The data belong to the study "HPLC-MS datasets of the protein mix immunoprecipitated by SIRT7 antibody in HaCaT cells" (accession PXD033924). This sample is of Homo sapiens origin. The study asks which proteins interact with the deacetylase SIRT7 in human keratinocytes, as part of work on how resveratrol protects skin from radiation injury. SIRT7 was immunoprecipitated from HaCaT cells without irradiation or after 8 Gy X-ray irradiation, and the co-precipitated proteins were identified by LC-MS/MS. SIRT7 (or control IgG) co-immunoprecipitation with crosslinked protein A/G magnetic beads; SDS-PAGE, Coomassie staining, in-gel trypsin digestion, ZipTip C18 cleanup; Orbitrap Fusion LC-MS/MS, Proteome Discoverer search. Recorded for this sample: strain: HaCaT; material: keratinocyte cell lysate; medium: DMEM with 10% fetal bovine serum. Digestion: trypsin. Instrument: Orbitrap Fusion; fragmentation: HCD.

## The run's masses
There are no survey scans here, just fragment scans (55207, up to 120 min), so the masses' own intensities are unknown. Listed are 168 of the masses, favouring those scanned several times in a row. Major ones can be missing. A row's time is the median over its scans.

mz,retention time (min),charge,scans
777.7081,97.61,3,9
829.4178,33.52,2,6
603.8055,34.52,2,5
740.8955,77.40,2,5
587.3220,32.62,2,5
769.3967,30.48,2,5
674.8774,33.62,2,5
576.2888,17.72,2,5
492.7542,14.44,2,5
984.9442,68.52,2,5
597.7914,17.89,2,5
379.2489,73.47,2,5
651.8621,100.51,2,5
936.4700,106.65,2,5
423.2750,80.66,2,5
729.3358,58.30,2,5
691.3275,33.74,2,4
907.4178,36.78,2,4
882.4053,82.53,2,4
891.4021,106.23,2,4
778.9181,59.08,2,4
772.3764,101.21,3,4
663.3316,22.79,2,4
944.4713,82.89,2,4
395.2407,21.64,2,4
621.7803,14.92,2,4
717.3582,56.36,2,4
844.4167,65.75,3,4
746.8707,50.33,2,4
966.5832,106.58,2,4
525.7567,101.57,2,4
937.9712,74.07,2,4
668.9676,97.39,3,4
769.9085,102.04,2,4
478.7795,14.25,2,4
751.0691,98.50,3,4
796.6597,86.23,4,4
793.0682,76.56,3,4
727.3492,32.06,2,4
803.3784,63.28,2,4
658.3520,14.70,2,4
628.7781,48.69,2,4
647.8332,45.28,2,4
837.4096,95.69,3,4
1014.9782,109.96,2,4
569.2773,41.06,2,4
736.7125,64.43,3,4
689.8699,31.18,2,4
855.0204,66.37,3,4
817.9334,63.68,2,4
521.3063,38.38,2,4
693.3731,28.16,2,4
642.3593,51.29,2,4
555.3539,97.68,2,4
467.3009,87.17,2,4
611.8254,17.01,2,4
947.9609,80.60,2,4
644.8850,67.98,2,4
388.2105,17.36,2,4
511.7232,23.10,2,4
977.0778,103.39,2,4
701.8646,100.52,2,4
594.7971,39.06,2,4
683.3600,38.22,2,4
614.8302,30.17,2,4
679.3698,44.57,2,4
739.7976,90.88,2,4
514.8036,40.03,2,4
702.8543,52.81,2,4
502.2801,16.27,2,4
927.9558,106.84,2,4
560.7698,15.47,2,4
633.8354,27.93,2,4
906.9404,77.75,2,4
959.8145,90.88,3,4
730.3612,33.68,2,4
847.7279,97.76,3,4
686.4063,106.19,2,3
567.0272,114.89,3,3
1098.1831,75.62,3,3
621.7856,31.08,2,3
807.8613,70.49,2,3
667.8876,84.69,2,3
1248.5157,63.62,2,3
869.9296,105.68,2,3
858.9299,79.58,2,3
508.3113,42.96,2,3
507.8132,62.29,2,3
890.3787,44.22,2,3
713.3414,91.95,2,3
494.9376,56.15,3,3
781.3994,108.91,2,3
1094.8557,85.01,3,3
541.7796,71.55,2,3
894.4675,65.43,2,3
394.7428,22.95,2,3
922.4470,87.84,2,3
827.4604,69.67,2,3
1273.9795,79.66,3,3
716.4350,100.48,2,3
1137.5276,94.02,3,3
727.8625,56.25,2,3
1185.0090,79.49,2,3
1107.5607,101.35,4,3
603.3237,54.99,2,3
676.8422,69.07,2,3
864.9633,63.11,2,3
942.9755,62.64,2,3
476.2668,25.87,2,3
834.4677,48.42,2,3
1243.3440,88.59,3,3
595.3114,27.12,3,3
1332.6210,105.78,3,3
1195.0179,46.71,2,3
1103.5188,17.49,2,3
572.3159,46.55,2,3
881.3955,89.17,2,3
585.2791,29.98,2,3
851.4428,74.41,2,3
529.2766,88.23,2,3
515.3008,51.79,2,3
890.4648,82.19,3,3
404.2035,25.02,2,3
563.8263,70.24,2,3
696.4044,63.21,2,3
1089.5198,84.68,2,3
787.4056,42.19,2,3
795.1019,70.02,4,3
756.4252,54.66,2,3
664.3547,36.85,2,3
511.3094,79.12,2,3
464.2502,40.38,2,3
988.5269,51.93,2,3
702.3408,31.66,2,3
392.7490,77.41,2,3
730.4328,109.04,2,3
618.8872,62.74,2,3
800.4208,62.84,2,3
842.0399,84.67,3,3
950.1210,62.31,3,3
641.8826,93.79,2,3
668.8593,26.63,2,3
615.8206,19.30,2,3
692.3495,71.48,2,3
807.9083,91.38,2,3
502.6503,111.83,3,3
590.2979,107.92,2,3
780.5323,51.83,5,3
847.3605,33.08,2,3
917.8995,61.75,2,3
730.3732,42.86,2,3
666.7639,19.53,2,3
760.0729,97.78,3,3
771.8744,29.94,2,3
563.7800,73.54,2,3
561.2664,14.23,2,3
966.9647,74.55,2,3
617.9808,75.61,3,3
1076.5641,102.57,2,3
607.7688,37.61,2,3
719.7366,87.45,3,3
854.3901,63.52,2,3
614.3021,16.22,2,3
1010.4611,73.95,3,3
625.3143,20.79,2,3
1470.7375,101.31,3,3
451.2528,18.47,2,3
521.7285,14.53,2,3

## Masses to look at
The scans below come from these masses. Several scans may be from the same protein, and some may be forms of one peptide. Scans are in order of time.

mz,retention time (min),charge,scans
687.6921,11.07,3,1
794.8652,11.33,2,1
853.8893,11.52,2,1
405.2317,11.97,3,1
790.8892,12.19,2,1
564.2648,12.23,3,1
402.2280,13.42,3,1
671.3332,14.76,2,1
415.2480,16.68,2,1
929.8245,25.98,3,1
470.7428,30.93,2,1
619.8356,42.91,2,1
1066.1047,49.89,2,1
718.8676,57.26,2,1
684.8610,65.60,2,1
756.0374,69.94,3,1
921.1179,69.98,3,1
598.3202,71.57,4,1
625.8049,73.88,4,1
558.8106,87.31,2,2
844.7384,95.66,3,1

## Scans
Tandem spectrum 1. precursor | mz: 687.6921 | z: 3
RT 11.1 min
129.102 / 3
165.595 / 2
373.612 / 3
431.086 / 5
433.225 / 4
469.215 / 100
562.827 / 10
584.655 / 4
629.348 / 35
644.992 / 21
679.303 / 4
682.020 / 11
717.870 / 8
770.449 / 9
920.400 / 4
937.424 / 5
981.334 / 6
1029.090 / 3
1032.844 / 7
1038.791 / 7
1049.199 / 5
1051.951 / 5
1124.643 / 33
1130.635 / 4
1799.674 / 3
Peptide call: none found

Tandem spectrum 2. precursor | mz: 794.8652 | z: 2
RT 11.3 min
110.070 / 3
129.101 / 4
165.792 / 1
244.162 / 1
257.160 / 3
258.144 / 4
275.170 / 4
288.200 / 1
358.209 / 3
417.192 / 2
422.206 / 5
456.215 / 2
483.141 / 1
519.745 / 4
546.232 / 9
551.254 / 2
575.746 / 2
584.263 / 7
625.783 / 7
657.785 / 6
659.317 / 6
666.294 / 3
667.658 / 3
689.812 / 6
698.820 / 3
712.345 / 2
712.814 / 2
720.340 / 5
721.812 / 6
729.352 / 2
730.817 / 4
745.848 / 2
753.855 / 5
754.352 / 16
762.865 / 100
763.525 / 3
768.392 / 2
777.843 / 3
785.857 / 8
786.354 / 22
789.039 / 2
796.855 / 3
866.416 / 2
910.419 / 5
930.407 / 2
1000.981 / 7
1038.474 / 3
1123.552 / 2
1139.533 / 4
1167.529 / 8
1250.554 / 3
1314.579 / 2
Peptide call: RMEELHNQEM(ox)QK, very high, 99%
Source protein: Splicing factor, proline- and glutamine-rich (SFPQ, P23246)
Peak assignments:
immonium H: 110.070
y1-H2O+: 129.101
y2-H2O+: 257.160
y2-NH3+: 258.144
y2+: 275.170
y3-CH4SO+: 358.209
b3+: 417.192
y3+: 422.206
b8++: 519.745
b4+: 546.232
y4+: 551.254
b9-NH3++: 575.746
b9++: 584.263
b10++: 657.785
b5+: 659.317
b11-H2O++: 712.814
b11++: 721.812
y6-CH4SO+: 729.352
precursor-CH4SO++: 762.865
precursor-H2O++: 785.857
precursor-NH3++: 786.354
y7-CH4SO+: 866.416
b7+: 910.419
y7+: 930.407
b8+: 1038.474
a9+: 1139.533
b9+: 1167.529
b10-CH4SO+: 1250.554

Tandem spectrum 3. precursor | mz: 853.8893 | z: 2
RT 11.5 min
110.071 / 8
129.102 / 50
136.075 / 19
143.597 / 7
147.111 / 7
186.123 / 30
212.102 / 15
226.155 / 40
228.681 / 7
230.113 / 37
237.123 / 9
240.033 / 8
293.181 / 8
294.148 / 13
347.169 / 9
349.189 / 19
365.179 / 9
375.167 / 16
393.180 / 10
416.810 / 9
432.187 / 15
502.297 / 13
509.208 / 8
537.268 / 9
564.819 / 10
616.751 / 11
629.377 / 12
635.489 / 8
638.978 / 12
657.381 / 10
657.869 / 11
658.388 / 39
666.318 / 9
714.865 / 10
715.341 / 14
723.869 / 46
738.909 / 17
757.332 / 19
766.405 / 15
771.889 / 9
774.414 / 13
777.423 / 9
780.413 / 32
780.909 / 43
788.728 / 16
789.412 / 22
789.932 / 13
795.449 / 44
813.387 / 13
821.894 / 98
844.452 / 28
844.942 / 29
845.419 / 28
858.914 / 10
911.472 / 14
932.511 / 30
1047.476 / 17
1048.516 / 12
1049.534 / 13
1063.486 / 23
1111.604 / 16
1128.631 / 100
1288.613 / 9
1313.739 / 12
Peptide call: AMDTPKPAGGDEKDM(ox)K, high, 90%
Source protein: Proliferation marker protein Ki-67 (MKI67, P46013)
Peak assignments:
y1-H2O+: 129.102
y1+: 147.111
y2+: 294.148
y4+: 537.268
y5+: 666.318
precursor-CH4SO++: 821.894
y10+: 1063.486
y12+: 1288.613

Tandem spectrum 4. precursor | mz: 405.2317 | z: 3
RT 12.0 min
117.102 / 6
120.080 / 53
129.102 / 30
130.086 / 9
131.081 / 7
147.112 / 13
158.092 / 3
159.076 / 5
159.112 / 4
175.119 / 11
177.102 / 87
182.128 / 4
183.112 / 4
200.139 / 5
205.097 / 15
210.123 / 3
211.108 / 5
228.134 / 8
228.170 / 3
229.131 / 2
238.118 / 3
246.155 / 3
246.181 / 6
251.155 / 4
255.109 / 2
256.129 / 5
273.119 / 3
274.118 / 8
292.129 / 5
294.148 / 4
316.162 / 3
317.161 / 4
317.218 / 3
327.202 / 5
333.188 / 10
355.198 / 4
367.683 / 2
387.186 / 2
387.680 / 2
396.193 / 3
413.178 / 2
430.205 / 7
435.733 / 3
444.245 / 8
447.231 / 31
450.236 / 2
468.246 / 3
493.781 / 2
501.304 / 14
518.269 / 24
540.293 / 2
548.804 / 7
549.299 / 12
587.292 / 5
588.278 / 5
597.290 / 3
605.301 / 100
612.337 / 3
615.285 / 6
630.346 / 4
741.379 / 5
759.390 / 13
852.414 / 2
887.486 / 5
Peptide call: VQVKEEPSAVK, very high, 99%
Source protein: Proliferation marker protein Ki-67 (MKI67, P46013)
Peak assignments:
y1-H2O+: 129.102
y1-NH3+: 130.086
y1+: 147.112
y3++: 159.112
a2+: 200.139
b2-H2O+: 210.123
b2-NH3+: 211.108
b2+: 228.134
y2-H2O+: 228.170
int. PSA-H2O: 238.118
y2+: 246.181
y5++: 251.155
int. PSA: 256.129
y3+: 317.218
b3+: 327.202
int. PSAV: 355.198
int. KEE: 387.186
y8-NH3++: 435.733
y8++: 444.245
y9++: 493.781
y5+: 501.304
y10-H2O++: 548.804
y10-NH3++: 549.299
y6-H2O+: 612.337
y6+: 630.346
y7-H2O+: 741.379
y7+: 759.390
y8+: 887.486

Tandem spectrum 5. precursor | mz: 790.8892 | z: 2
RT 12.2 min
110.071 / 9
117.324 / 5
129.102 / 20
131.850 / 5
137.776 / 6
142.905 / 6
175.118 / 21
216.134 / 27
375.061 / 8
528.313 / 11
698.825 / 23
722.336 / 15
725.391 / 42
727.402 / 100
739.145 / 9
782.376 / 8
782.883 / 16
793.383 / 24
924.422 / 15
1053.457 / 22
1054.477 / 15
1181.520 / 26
Peptide call: ALSKQEMASASSSQR, very high, 99%
Source protein: Heterogeneous nuclear ribonucleoprotein A1 (HNRNPA1, P09651) (or a close relative)
Peak assignments:
y1+: 175.118
b5+: 528.313
y13++: 698.825
y7+: 722.336
precursor-NH3++: 782.376
y8+: 793.383
y9+: 924.422
y10+: 1053.457
y11+: 1181.520

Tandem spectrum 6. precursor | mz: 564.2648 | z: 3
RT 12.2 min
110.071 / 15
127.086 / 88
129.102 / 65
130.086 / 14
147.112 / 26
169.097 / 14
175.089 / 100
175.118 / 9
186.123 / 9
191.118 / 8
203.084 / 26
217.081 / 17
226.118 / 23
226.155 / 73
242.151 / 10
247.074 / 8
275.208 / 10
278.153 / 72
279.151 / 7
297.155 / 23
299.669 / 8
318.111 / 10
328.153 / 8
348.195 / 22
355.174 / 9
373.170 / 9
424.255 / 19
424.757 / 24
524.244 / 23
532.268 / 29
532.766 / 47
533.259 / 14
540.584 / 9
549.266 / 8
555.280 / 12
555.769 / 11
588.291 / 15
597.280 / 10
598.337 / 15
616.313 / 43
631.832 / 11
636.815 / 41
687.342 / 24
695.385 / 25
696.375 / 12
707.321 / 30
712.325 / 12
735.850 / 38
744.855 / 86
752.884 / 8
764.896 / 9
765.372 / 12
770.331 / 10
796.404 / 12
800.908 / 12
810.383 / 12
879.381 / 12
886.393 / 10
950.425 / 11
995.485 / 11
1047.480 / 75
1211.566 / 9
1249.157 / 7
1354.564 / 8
Against scan 3, the neutral mass is about 15.99 Da lighter. Shared peaks include that scan's y1+. Moved by the same mass: that scan's y2+ to 278.153, y10+ to 1047.480.
Peptide call: AMDTPKPAGGDEKDMK, very high, 99%
Source protein: Proliferation marker protein Ki-67 (MKI67, P46013)
Peak assignments:
y1-H2O+: 129.102
y1-NH3+: 130.086
y1+: 147.112
int. PA: 169.097
a2+: 175.089
b2+: 203.084
int. DT: 217.081
int. PAG: 226.118
int. PK: 226.155
int. MD: 247.074
y2+: 278.153
b3+: 318.111
int. DEK: 373.170
int. TPKP: 424.255
y10++: 524.244
y15+++: 540.584
y11++: 588.291
y12++: 636.815
y13++: 687.342
b14++: 707.321
y14-H2O++: 735.850
y14++: 744.855
y15++: 810.383
y8+: 879.381
y9+: 950.425
y10+: 1047.480

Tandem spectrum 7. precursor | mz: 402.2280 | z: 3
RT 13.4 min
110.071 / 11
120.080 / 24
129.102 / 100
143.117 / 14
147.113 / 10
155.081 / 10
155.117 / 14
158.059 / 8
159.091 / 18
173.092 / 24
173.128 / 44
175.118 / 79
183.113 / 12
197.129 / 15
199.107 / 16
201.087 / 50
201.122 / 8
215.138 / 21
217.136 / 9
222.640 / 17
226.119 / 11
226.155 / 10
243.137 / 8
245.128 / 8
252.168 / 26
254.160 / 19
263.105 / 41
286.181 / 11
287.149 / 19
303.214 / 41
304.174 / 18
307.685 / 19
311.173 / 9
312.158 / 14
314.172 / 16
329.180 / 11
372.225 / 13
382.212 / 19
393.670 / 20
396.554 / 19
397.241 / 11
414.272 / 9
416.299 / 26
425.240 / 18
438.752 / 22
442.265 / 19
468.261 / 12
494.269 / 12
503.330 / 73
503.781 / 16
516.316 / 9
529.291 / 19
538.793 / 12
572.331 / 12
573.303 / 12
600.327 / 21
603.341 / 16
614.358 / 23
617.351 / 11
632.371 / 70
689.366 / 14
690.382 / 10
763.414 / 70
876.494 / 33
Peptide call: KAEIMESIKR, very high, 99%
Source protein: Structural maintenance of chromosomes protein 1A (SMC1A, Q14683)
Peak assignments:
int. AE-CO: 173.092
int. SI-CO: 173.128
y1+: 175.118
b2-NH3+: 183.113
int. AE: 201.087
int. SI: 201.122
y4++: 252.168
y2+: 303.214
y5-H2O++: 307.685
b3-H2O+: 311.173
b3-NH3+: 312.158
int. AEI: 314.172
b3+: 329.180
y6++: 382.212
precursor-NH3+++: 396.554
a4+: 414.272
y3+: 416.299
b4-NH3+: 425.240
y7++: 438.752
b4+: 442.265
y8-H2O++: 494.269
y4+: 503.330
y9++: 538.793
b5+: 573.303
y5-H2O+: 614.358
y5+: 632.371
y6+: 763.414
y7+: 876.494

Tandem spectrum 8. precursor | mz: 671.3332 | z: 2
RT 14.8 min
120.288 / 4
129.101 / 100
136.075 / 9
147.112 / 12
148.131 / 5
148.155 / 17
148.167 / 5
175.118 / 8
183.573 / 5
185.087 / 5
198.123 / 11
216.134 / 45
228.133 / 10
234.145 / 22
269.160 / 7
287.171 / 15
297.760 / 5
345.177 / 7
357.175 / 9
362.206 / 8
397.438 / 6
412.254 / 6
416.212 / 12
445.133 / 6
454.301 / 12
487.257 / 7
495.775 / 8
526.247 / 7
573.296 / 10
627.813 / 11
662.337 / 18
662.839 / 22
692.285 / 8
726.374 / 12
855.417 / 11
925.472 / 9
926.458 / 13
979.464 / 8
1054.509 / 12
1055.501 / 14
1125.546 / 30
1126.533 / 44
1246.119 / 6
Peptide call: SKAEAESLYQ(deam)SK, high, 95%
Source protein: Keratin, type II cytoskeletal 1 (KRT1, P04264) (or a close relative)
Peak assignments:
y1-H2O+: 129.101
immonium Y: 136.075
y1+: 147.112
b2-H2O+: 198.123
b2+: 216.134
y2+: 234.145
b3-H2O+: 269.160
b3+: 287.171
y3-H2O+: 345.177
b4+: 416.212
b5+: 487.257
y4+: 526.247
y11++: 627.813
precursor-H2O++: 662.337
precursor-H2O++ M+1: 662.839
y6+: 726.374
y7+: 855.417
y8+: 926.458
b9+: 979.464
y9+: 1055.501
y10+: 1126.533

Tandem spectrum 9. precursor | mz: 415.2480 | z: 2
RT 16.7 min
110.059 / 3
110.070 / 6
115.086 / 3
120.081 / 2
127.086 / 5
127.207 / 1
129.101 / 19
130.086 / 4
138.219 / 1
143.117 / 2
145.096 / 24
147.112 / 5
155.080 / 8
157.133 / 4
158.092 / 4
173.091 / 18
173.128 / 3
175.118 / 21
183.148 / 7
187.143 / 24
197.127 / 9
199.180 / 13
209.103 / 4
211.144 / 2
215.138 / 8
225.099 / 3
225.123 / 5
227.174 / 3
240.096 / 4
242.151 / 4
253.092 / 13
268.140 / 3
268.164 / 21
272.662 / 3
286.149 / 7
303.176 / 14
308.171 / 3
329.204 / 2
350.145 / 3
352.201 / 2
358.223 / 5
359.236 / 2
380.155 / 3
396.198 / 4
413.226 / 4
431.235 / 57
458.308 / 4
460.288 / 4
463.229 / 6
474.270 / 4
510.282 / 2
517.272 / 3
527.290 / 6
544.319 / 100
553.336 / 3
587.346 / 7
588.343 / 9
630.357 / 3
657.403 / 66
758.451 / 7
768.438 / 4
Peptide call: ATLLQQR, very high, 99%
Source protein: Proliferation marker protein Ki-67 (MKI67, P46013)
Peak assignments:
a2+: 145.096
b2-H2O+: 155.080
y1-NH3+: 158.092
b2+: 173.091
y1+: 175.118
int. TL-CO: 187.143
int. TL-H2O: 197.127
int. LL-CO: 199.180
int. TL: 215.138
int. LL: 227.174
int. LQ: 242.151
b3-H2O+: 268.164
y4++: 272.662
y2-NH3+: 286.149
y2+: 303.176
y5++: 329.204
y3-H2O+: 413.226
y3+: 431.235
y4-NH3+: 527.290
y4+: 544.319
y5+: 657.403
y6+: 758.451

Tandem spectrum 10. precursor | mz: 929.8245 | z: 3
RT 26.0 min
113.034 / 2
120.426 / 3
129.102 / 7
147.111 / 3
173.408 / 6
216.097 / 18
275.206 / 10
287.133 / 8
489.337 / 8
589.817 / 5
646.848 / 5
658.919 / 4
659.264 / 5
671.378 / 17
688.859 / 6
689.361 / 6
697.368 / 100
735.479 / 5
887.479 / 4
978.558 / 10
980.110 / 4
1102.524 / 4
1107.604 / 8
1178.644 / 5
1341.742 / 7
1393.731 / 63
Peptide call: unidentified

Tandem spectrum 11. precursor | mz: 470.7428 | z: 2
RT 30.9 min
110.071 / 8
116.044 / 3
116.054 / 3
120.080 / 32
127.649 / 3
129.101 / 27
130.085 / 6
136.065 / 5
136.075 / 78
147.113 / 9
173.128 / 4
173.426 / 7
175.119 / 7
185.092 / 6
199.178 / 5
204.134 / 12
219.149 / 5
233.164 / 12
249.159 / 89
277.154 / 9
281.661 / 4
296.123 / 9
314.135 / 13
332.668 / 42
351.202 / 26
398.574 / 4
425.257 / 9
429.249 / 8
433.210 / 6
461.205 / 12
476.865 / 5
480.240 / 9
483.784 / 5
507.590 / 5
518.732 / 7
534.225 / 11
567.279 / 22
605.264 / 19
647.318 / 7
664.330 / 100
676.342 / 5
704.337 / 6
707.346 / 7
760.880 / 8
Peptide call: IYPSEFGK, very high, 99%
Source protein: ESF1 homolog (ESF1, Q9H501)
Peak assignments:
immonium F: 120.080
y1-H2O+: 129.101
y1-NH3+: 130.085
immonium Y: 136.075
y1+: 147.113
int. PS: 185.092
y2+: 204.134
a2+: 249.159
b2+: 277.154
int. PSE-H2O: 296.123
int. PSE: 314.135
y6++: 332.668
y3+: 351.202
int. PSEF: 461.205
y4+: 480.240
y5+: 567.279
y6+: 664.330

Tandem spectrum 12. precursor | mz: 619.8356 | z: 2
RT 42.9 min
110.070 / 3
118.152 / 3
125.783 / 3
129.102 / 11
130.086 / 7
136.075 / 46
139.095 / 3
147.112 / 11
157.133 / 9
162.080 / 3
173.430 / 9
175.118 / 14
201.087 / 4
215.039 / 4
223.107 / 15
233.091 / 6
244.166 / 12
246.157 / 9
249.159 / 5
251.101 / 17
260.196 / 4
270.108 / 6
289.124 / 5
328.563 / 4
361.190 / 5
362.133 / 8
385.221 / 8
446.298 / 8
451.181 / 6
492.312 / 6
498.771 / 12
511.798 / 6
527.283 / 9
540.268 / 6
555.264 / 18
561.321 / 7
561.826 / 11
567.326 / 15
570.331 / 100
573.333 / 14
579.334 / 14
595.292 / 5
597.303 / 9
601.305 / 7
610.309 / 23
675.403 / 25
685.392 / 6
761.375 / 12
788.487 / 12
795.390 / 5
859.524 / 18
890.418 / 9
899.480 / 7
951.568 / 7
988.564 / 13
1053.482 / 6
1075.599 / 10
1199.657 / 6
Peptide call: YSEAITQSVLK, very high, 99%
Source protein: Nucleolar pre-ribosomal-associated protein 1 (URB1, O60287)
Peak assignments:
y1-H2O+: 129.102
y1-NH3+: 130.086
immonium Y: 136.075
y1+: 147.112
a2+: 223.107
b2-H2O+: 233.091
b2+: 251.101
y2+: 260.196
b3-H2O+: 362.133
y4+: 446.298
b4+: 451.181
y6+: 675.403
y7+: 788.487
y8+: 859.524
y9+: 988.564
y10+: 1075.599

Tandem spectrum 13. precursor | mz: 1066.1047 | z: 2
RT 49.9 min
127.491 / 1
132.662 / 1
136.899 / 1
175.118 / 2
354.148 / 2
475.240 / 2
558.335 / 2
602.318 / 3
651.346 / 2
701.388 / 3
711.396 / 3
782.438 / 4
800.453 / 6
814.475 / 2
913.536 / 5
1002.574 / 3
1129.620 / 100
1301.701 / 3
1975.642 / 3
Peptide call: ILC[+71.0371]LFRPQSGRVLSAMIR, low, 60%; other, low, 40%
Source protein: 5-hydroxymethyl-dUMP N-hydrolase (DNPH1, O43598), if the peptide is right
Peak assignments:
y1+: 175.118
b6-NH3+: 800.453
y9+: 1002.574
b9+: 1129.620

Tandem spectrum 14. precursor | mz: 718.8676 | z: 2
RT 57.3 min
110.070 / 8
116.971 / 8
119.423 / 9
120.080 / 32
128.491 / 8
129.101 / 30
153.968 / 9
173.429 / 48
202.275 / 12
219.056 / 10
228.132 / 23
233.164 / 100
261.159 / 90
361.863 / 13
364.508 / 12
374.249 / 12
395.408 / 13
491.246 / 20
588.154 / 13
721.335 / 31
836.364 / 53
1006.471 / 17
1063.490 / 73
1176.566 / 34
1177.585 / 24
Peptide call: LFIGGLN(deam)TETNEK, very high, 99%
Source protein: RNA-binding motif protein, X chromosome (RBMX, P38159) (or a close relative)
Peak assignments:
immonium F: 120.080
y1-H2O+: 129.101
int. IGG: 228.132
a2+: 233.164
b2+: 261.159
b3+: 374.249
y4+: 491.246
y6+: 721.335
y7+: 836.364
y9+: 1006.471
y10+: 1063.490
y11+: 1176.566

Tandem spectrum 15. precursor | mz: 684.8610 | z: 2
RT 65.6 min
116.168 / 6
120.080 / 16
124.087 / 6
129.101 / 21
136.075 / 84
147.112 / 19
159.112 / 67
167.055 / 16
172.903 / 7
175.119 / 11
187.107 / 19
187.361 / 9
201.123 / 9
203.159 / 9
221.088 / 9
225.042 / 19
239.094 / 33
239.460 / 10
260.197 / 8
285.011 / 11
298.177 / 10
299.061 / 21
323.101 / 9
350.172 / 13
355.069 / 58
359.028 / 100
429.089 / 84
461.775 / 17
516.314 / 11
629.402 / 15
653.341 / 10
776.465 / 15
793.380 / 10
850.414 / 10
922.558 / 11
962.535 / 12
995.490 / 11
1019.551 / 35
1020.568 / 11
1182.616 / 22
Peptide call: SVYGGEFIQQLK, very high, 99%
Source protein: Regulation of nuclear pre-mRNA domain-containing protein 1B (RPRD1B, Q9NQG5)
Peak assignments:
immonium F: 120.080
y1-H2O+: 129.101
immonium Y: 136.075
y1+: 147.112
a2+: 159.112
b2+: 187.107
y2+: 260.197
b3+: 350.172
y4+: 516.314
y5+: 629.402
y6+: 776.465
y8+: 962.535
y9+: 1019.551
y10+: 1182.616

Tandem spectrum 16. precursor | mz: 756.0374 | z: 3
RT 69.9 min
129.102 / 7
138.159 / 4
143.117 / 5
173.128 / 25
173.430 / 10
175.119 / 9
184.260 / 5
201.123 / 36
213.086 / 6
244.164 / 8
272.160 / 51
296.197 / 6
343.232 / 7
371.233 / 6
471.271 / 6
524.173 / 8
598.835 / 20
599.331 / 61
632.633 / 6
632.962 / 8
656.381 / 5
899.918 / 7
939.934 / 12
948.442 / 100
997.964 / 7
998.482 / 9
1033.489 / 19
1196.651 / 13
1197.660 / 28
Peptide call: SLAVPTIEELEDEEERNHR, high, 90%
Source protein: U3 small nucleolar RNA-associated protein 14 homolog A (UTP14A, Q9BVJ6)
Peak assignments:
a2+: 173.128
y1+: 175.119
b2+: 201.123
a3+: 244.164
b3+: 272.160
a4+: 343.232
b4+: 371.233
y14++: 899.918
y15-NH3++: 939.934
y15++: 948.442
y16++: 997.964
y17++: 1033.489

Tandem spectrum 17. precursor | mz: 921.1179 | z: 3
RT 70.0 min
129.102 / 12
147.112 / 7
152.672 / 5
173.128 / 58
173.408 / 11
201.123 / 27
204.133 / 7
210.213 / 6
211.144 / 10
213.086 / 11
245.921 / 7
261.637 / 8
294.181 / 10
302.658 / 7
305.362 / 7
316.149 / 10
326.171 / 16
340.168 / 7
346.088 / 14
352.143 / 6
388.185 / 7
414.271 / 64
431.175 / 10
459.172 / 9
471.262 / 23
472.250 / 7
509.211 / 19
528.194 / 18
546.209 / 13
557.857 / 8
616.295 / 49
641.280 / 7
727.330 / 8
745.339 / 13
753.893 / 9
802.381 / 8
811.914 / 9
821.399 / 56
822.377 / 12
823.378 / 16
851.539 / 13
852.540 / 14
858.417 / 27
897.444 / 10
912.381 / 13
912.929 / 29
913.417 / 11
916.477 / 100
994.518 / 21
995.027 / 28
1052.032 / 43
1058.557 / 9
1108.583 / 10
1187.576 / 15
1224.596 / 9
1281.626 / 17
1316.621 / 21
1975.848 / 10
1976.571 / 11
Peptide call: SLDDDLDGVPLDATEDSKKNEPIFK, high, 90%
Source protein: U2 snRNP-associated SURP motif-containing protein (U2SURP, O15042)
Peak assignments:
y1-H2O+: 129.102
y1+: 147.112
a2+: 173.128
b2+: 201.123
y3++: 204.133
y2+: 294.181
b3+: 316.149
int. PLD: 326.171
int. DDD: 346.088
b4+: 431.175
int. LDDD: 459.172
b5-H2O+: 528.194
b5+: 546.209
b6-H2O+: 641.280
y13++: 753.893
b9-H2O+: 912.381
y16++: 916.477
y18++: 994.518
y18++ M+1: 995.027
y19++: 1052.032
y20++: 1108.583

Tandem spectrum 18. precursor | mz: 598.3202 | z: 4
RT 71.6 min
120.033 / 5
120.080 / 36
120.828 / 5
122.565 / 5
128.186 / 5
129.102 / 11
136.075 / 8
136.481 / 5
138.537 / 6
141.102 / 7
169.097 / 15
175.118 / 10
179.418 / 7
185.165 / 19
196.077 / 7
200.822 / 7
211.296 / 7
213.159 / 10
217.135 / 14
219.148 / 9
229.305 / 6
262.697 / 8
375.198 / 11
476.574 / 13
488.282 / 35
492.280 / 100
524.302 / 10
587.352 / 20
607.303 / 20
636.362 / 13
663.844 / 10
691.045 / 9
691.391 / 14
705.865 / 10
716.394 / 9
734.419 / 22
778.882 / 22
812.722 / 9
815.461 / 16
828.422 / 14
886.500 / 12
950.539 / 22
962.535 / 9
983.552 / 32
Peptide call: RQNKTEAEQQITEVFVLAER isolated at M+1, very high, 99%
Source protein: Proliferation marker protein Ki-67 (MKI67, P46013)
Peak assignments:
immonium F: 120.080
y1+: 175.118
y3+: 375.198
b12+++: 476.574
y4+: 488.282
y5+: 587.352
b10++: 607.303
b11++: 663.844
b12-NH3++: 705.865
y6+: 734.419
b13++: 778.882
b7+: 828.422
y8+: 962.535

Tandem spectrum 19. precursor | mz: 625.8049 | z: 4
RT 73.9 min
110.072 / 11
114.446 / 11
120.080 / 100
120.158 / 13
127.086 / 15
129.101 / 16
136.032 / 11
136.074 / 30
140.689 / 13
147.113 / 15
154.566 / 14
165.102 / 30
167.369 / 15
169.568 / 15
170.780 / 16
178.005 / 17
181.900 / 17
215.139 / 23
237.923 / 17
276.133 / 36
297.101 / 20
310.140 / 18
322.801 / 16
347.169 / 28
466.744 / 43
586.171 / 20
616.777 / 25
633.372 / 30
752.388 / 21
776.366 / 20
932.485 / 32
Peptide call: FQAMYTSHLFNLDPSDPNFKK, high, 90%
Source protein: ESF1 homolog (ESF1, Q9H501)
Peak assignments:
immonium H: 110.072
immonium F: 120.080
y1-H2O+: 129.101
immonium Y: 136.074
y1+: 147.113
b2+: 276.133
b3+: 347.169
y8++: 466.744
y5+: 633.372
b13-NH3++: 776.366
y8+: 932.485

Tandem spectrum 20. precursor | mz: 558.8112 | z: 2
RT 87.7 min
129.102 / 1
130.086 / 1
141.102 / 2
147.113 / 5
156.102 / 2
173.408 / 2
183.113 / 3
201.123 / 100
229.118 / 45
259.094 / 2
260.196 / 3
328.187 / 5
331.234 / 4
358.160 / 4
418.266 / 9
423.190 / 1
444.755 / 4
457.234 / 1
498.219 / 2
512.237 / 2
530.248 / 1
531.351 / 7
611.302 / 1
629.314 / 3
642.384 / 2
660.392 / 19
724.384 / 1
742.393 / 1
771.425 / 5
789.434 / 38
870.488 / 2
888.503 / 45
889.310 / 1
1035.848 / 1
Peptide call: DIVEELSALK, very high, 99%
Source protein: Proliferation marker protein Ki-67 (MKI67, P46013)
Peak assignments:
y1-H2O+: 129.102
y1-NH3+: 130.086
y1+: 147.113
a2+: 201.123
b2+: 229.118
int. EE: 259.094
y2+: 260.196
b3+: 328.187
y3+: 331.234
int. VEE: 358.160
y4+: 418.266
y8++: 444.755
y5+: 531.351
y6-H2O+: 642.384
y6+: 660.392
y7-H2O+: 771.425
y7+: 789.434
y8-H2O+: 870.488
y8+: 888.503

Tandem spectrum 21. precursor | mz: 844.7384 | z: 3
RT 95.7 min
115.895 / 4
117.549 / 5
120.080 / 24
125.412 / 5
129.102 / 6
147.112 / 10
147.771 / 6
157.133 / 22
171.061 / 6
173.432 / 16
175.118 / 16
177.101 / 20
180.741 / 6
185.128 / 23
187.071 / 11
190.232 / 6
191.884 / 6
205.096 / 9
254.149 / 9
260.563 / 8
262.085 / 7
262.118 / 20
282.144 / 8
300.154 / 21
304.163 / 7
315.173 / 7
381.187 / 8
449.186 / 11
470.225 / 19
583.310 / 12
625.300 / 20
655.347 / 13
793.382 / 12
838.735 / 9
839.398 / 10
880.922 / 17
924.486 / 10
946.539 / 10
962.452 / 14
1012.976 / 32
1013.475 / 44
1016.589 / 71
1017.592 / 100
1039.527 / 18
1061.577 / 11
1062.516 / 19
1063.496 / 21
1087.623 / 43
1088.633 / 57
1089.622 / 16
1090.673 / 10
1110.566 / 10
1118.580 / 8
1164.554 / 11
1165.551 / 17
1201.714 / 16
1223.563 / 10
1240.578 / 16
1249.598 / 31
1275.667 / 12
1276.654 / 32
Peptide call: GFGFVTYATVEEVDAAMNARPHK with a sodium ion in place of a proton (+21.982 Da); the site is not settled, low, 40%; other, low, 60%
Source protein: Heterogeneous nuclear ribonucleoprotein A1 (HNRNPA1, P09651) (or a close relative), if the peptide is right
Peak assignments:
immonium F: 120.080
y1-H2O+: 129.102
y1+: 147.112
a2+: 177.101
b2+: 205.096
b3+: 262.118
precursor-H2O+++: 838.735
y16++: 880.922
y8+: 924.486
y17++: 962.452
y18++: 1012.976
y18++ M+1: 1013.475
y19++: 1062.516
y21++: 1164.554

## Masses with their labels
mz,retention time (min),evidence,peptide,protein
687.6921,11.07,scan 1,unknown,-
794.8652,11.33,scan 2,RMEELHNQEM(ox)QK,SFPQ
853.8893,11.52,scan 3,AMDTPKPAGGDEKDM(ox)K,MKI67
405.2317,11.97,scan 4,VQVKEEPSAVK,MKI67
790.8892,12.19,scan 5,ALSKQEMASASSSQR,HNRNPA1 (or a close relative)
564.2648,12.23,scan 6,AMDTPKPAGGDEKDMK,MKI67
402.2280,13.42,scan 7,KAEIMESIKR,SMC1A
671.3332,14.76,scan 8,SKAEAESLYQ(deam)SK,KRT1 (or a close relative)
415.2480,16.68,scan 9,ATLLQQR,MKI67
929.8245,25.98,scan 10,unknown,-
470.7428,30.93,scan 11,IYPSEFGK,ESF1
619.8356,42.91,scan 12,YSEAITQSVLK,URB1
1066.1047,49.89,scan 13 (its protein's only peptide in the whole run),ILC[+71.0371]LFRPQSGRVLSAMIR (uncertain),"DNPH1, if the peptide is right (rests on one peptide)"
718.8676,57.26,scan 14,LFIGGLN(deam)TETNEK,RBMX (or a close relative)
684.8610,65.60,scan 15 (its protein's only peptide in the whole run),SVYGGEFIQQLK,RPRD1B (rests on one peptide)
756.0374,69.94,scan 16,SLAVPTIEELEDEEERNHR,UTP14A
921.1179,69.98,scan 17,SLDDDLDGVPLDATEDSKKNEPIFK,U2SURP
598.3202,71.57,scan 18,RQNKTEAEQQITEVFVLAER isolated at M+1,MKI67
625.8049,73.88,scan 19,FQAMYTSHLFNLDPSDPNFKK,ESF1
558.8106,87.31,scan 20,DIVEELSALK,MKI67
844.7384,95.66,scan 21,GFGFVTYATVEEVDAAMNARPHK with a sodium ion in place of a proton (+21.982 Da); the site is not settled (only a guess),"HNRNPA1 (or a close relative), if the peptide is right"

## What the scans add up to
- Scans 3, 4, 6, 9, 18 and 20: 5 peptides of Proliferation marker protein Ki-67 (MKI67, P46013). These scans cover residues 911-917, 2129-2138, 2265-2280, 2731-2741 and 3095-3114 of its 3256 residues.
- Scans 11 and 19: 2 peptides of ESF1 homolog (ESF1, Q9H501). These scans cover residues 384-391 and 762-782 of its 851 residues.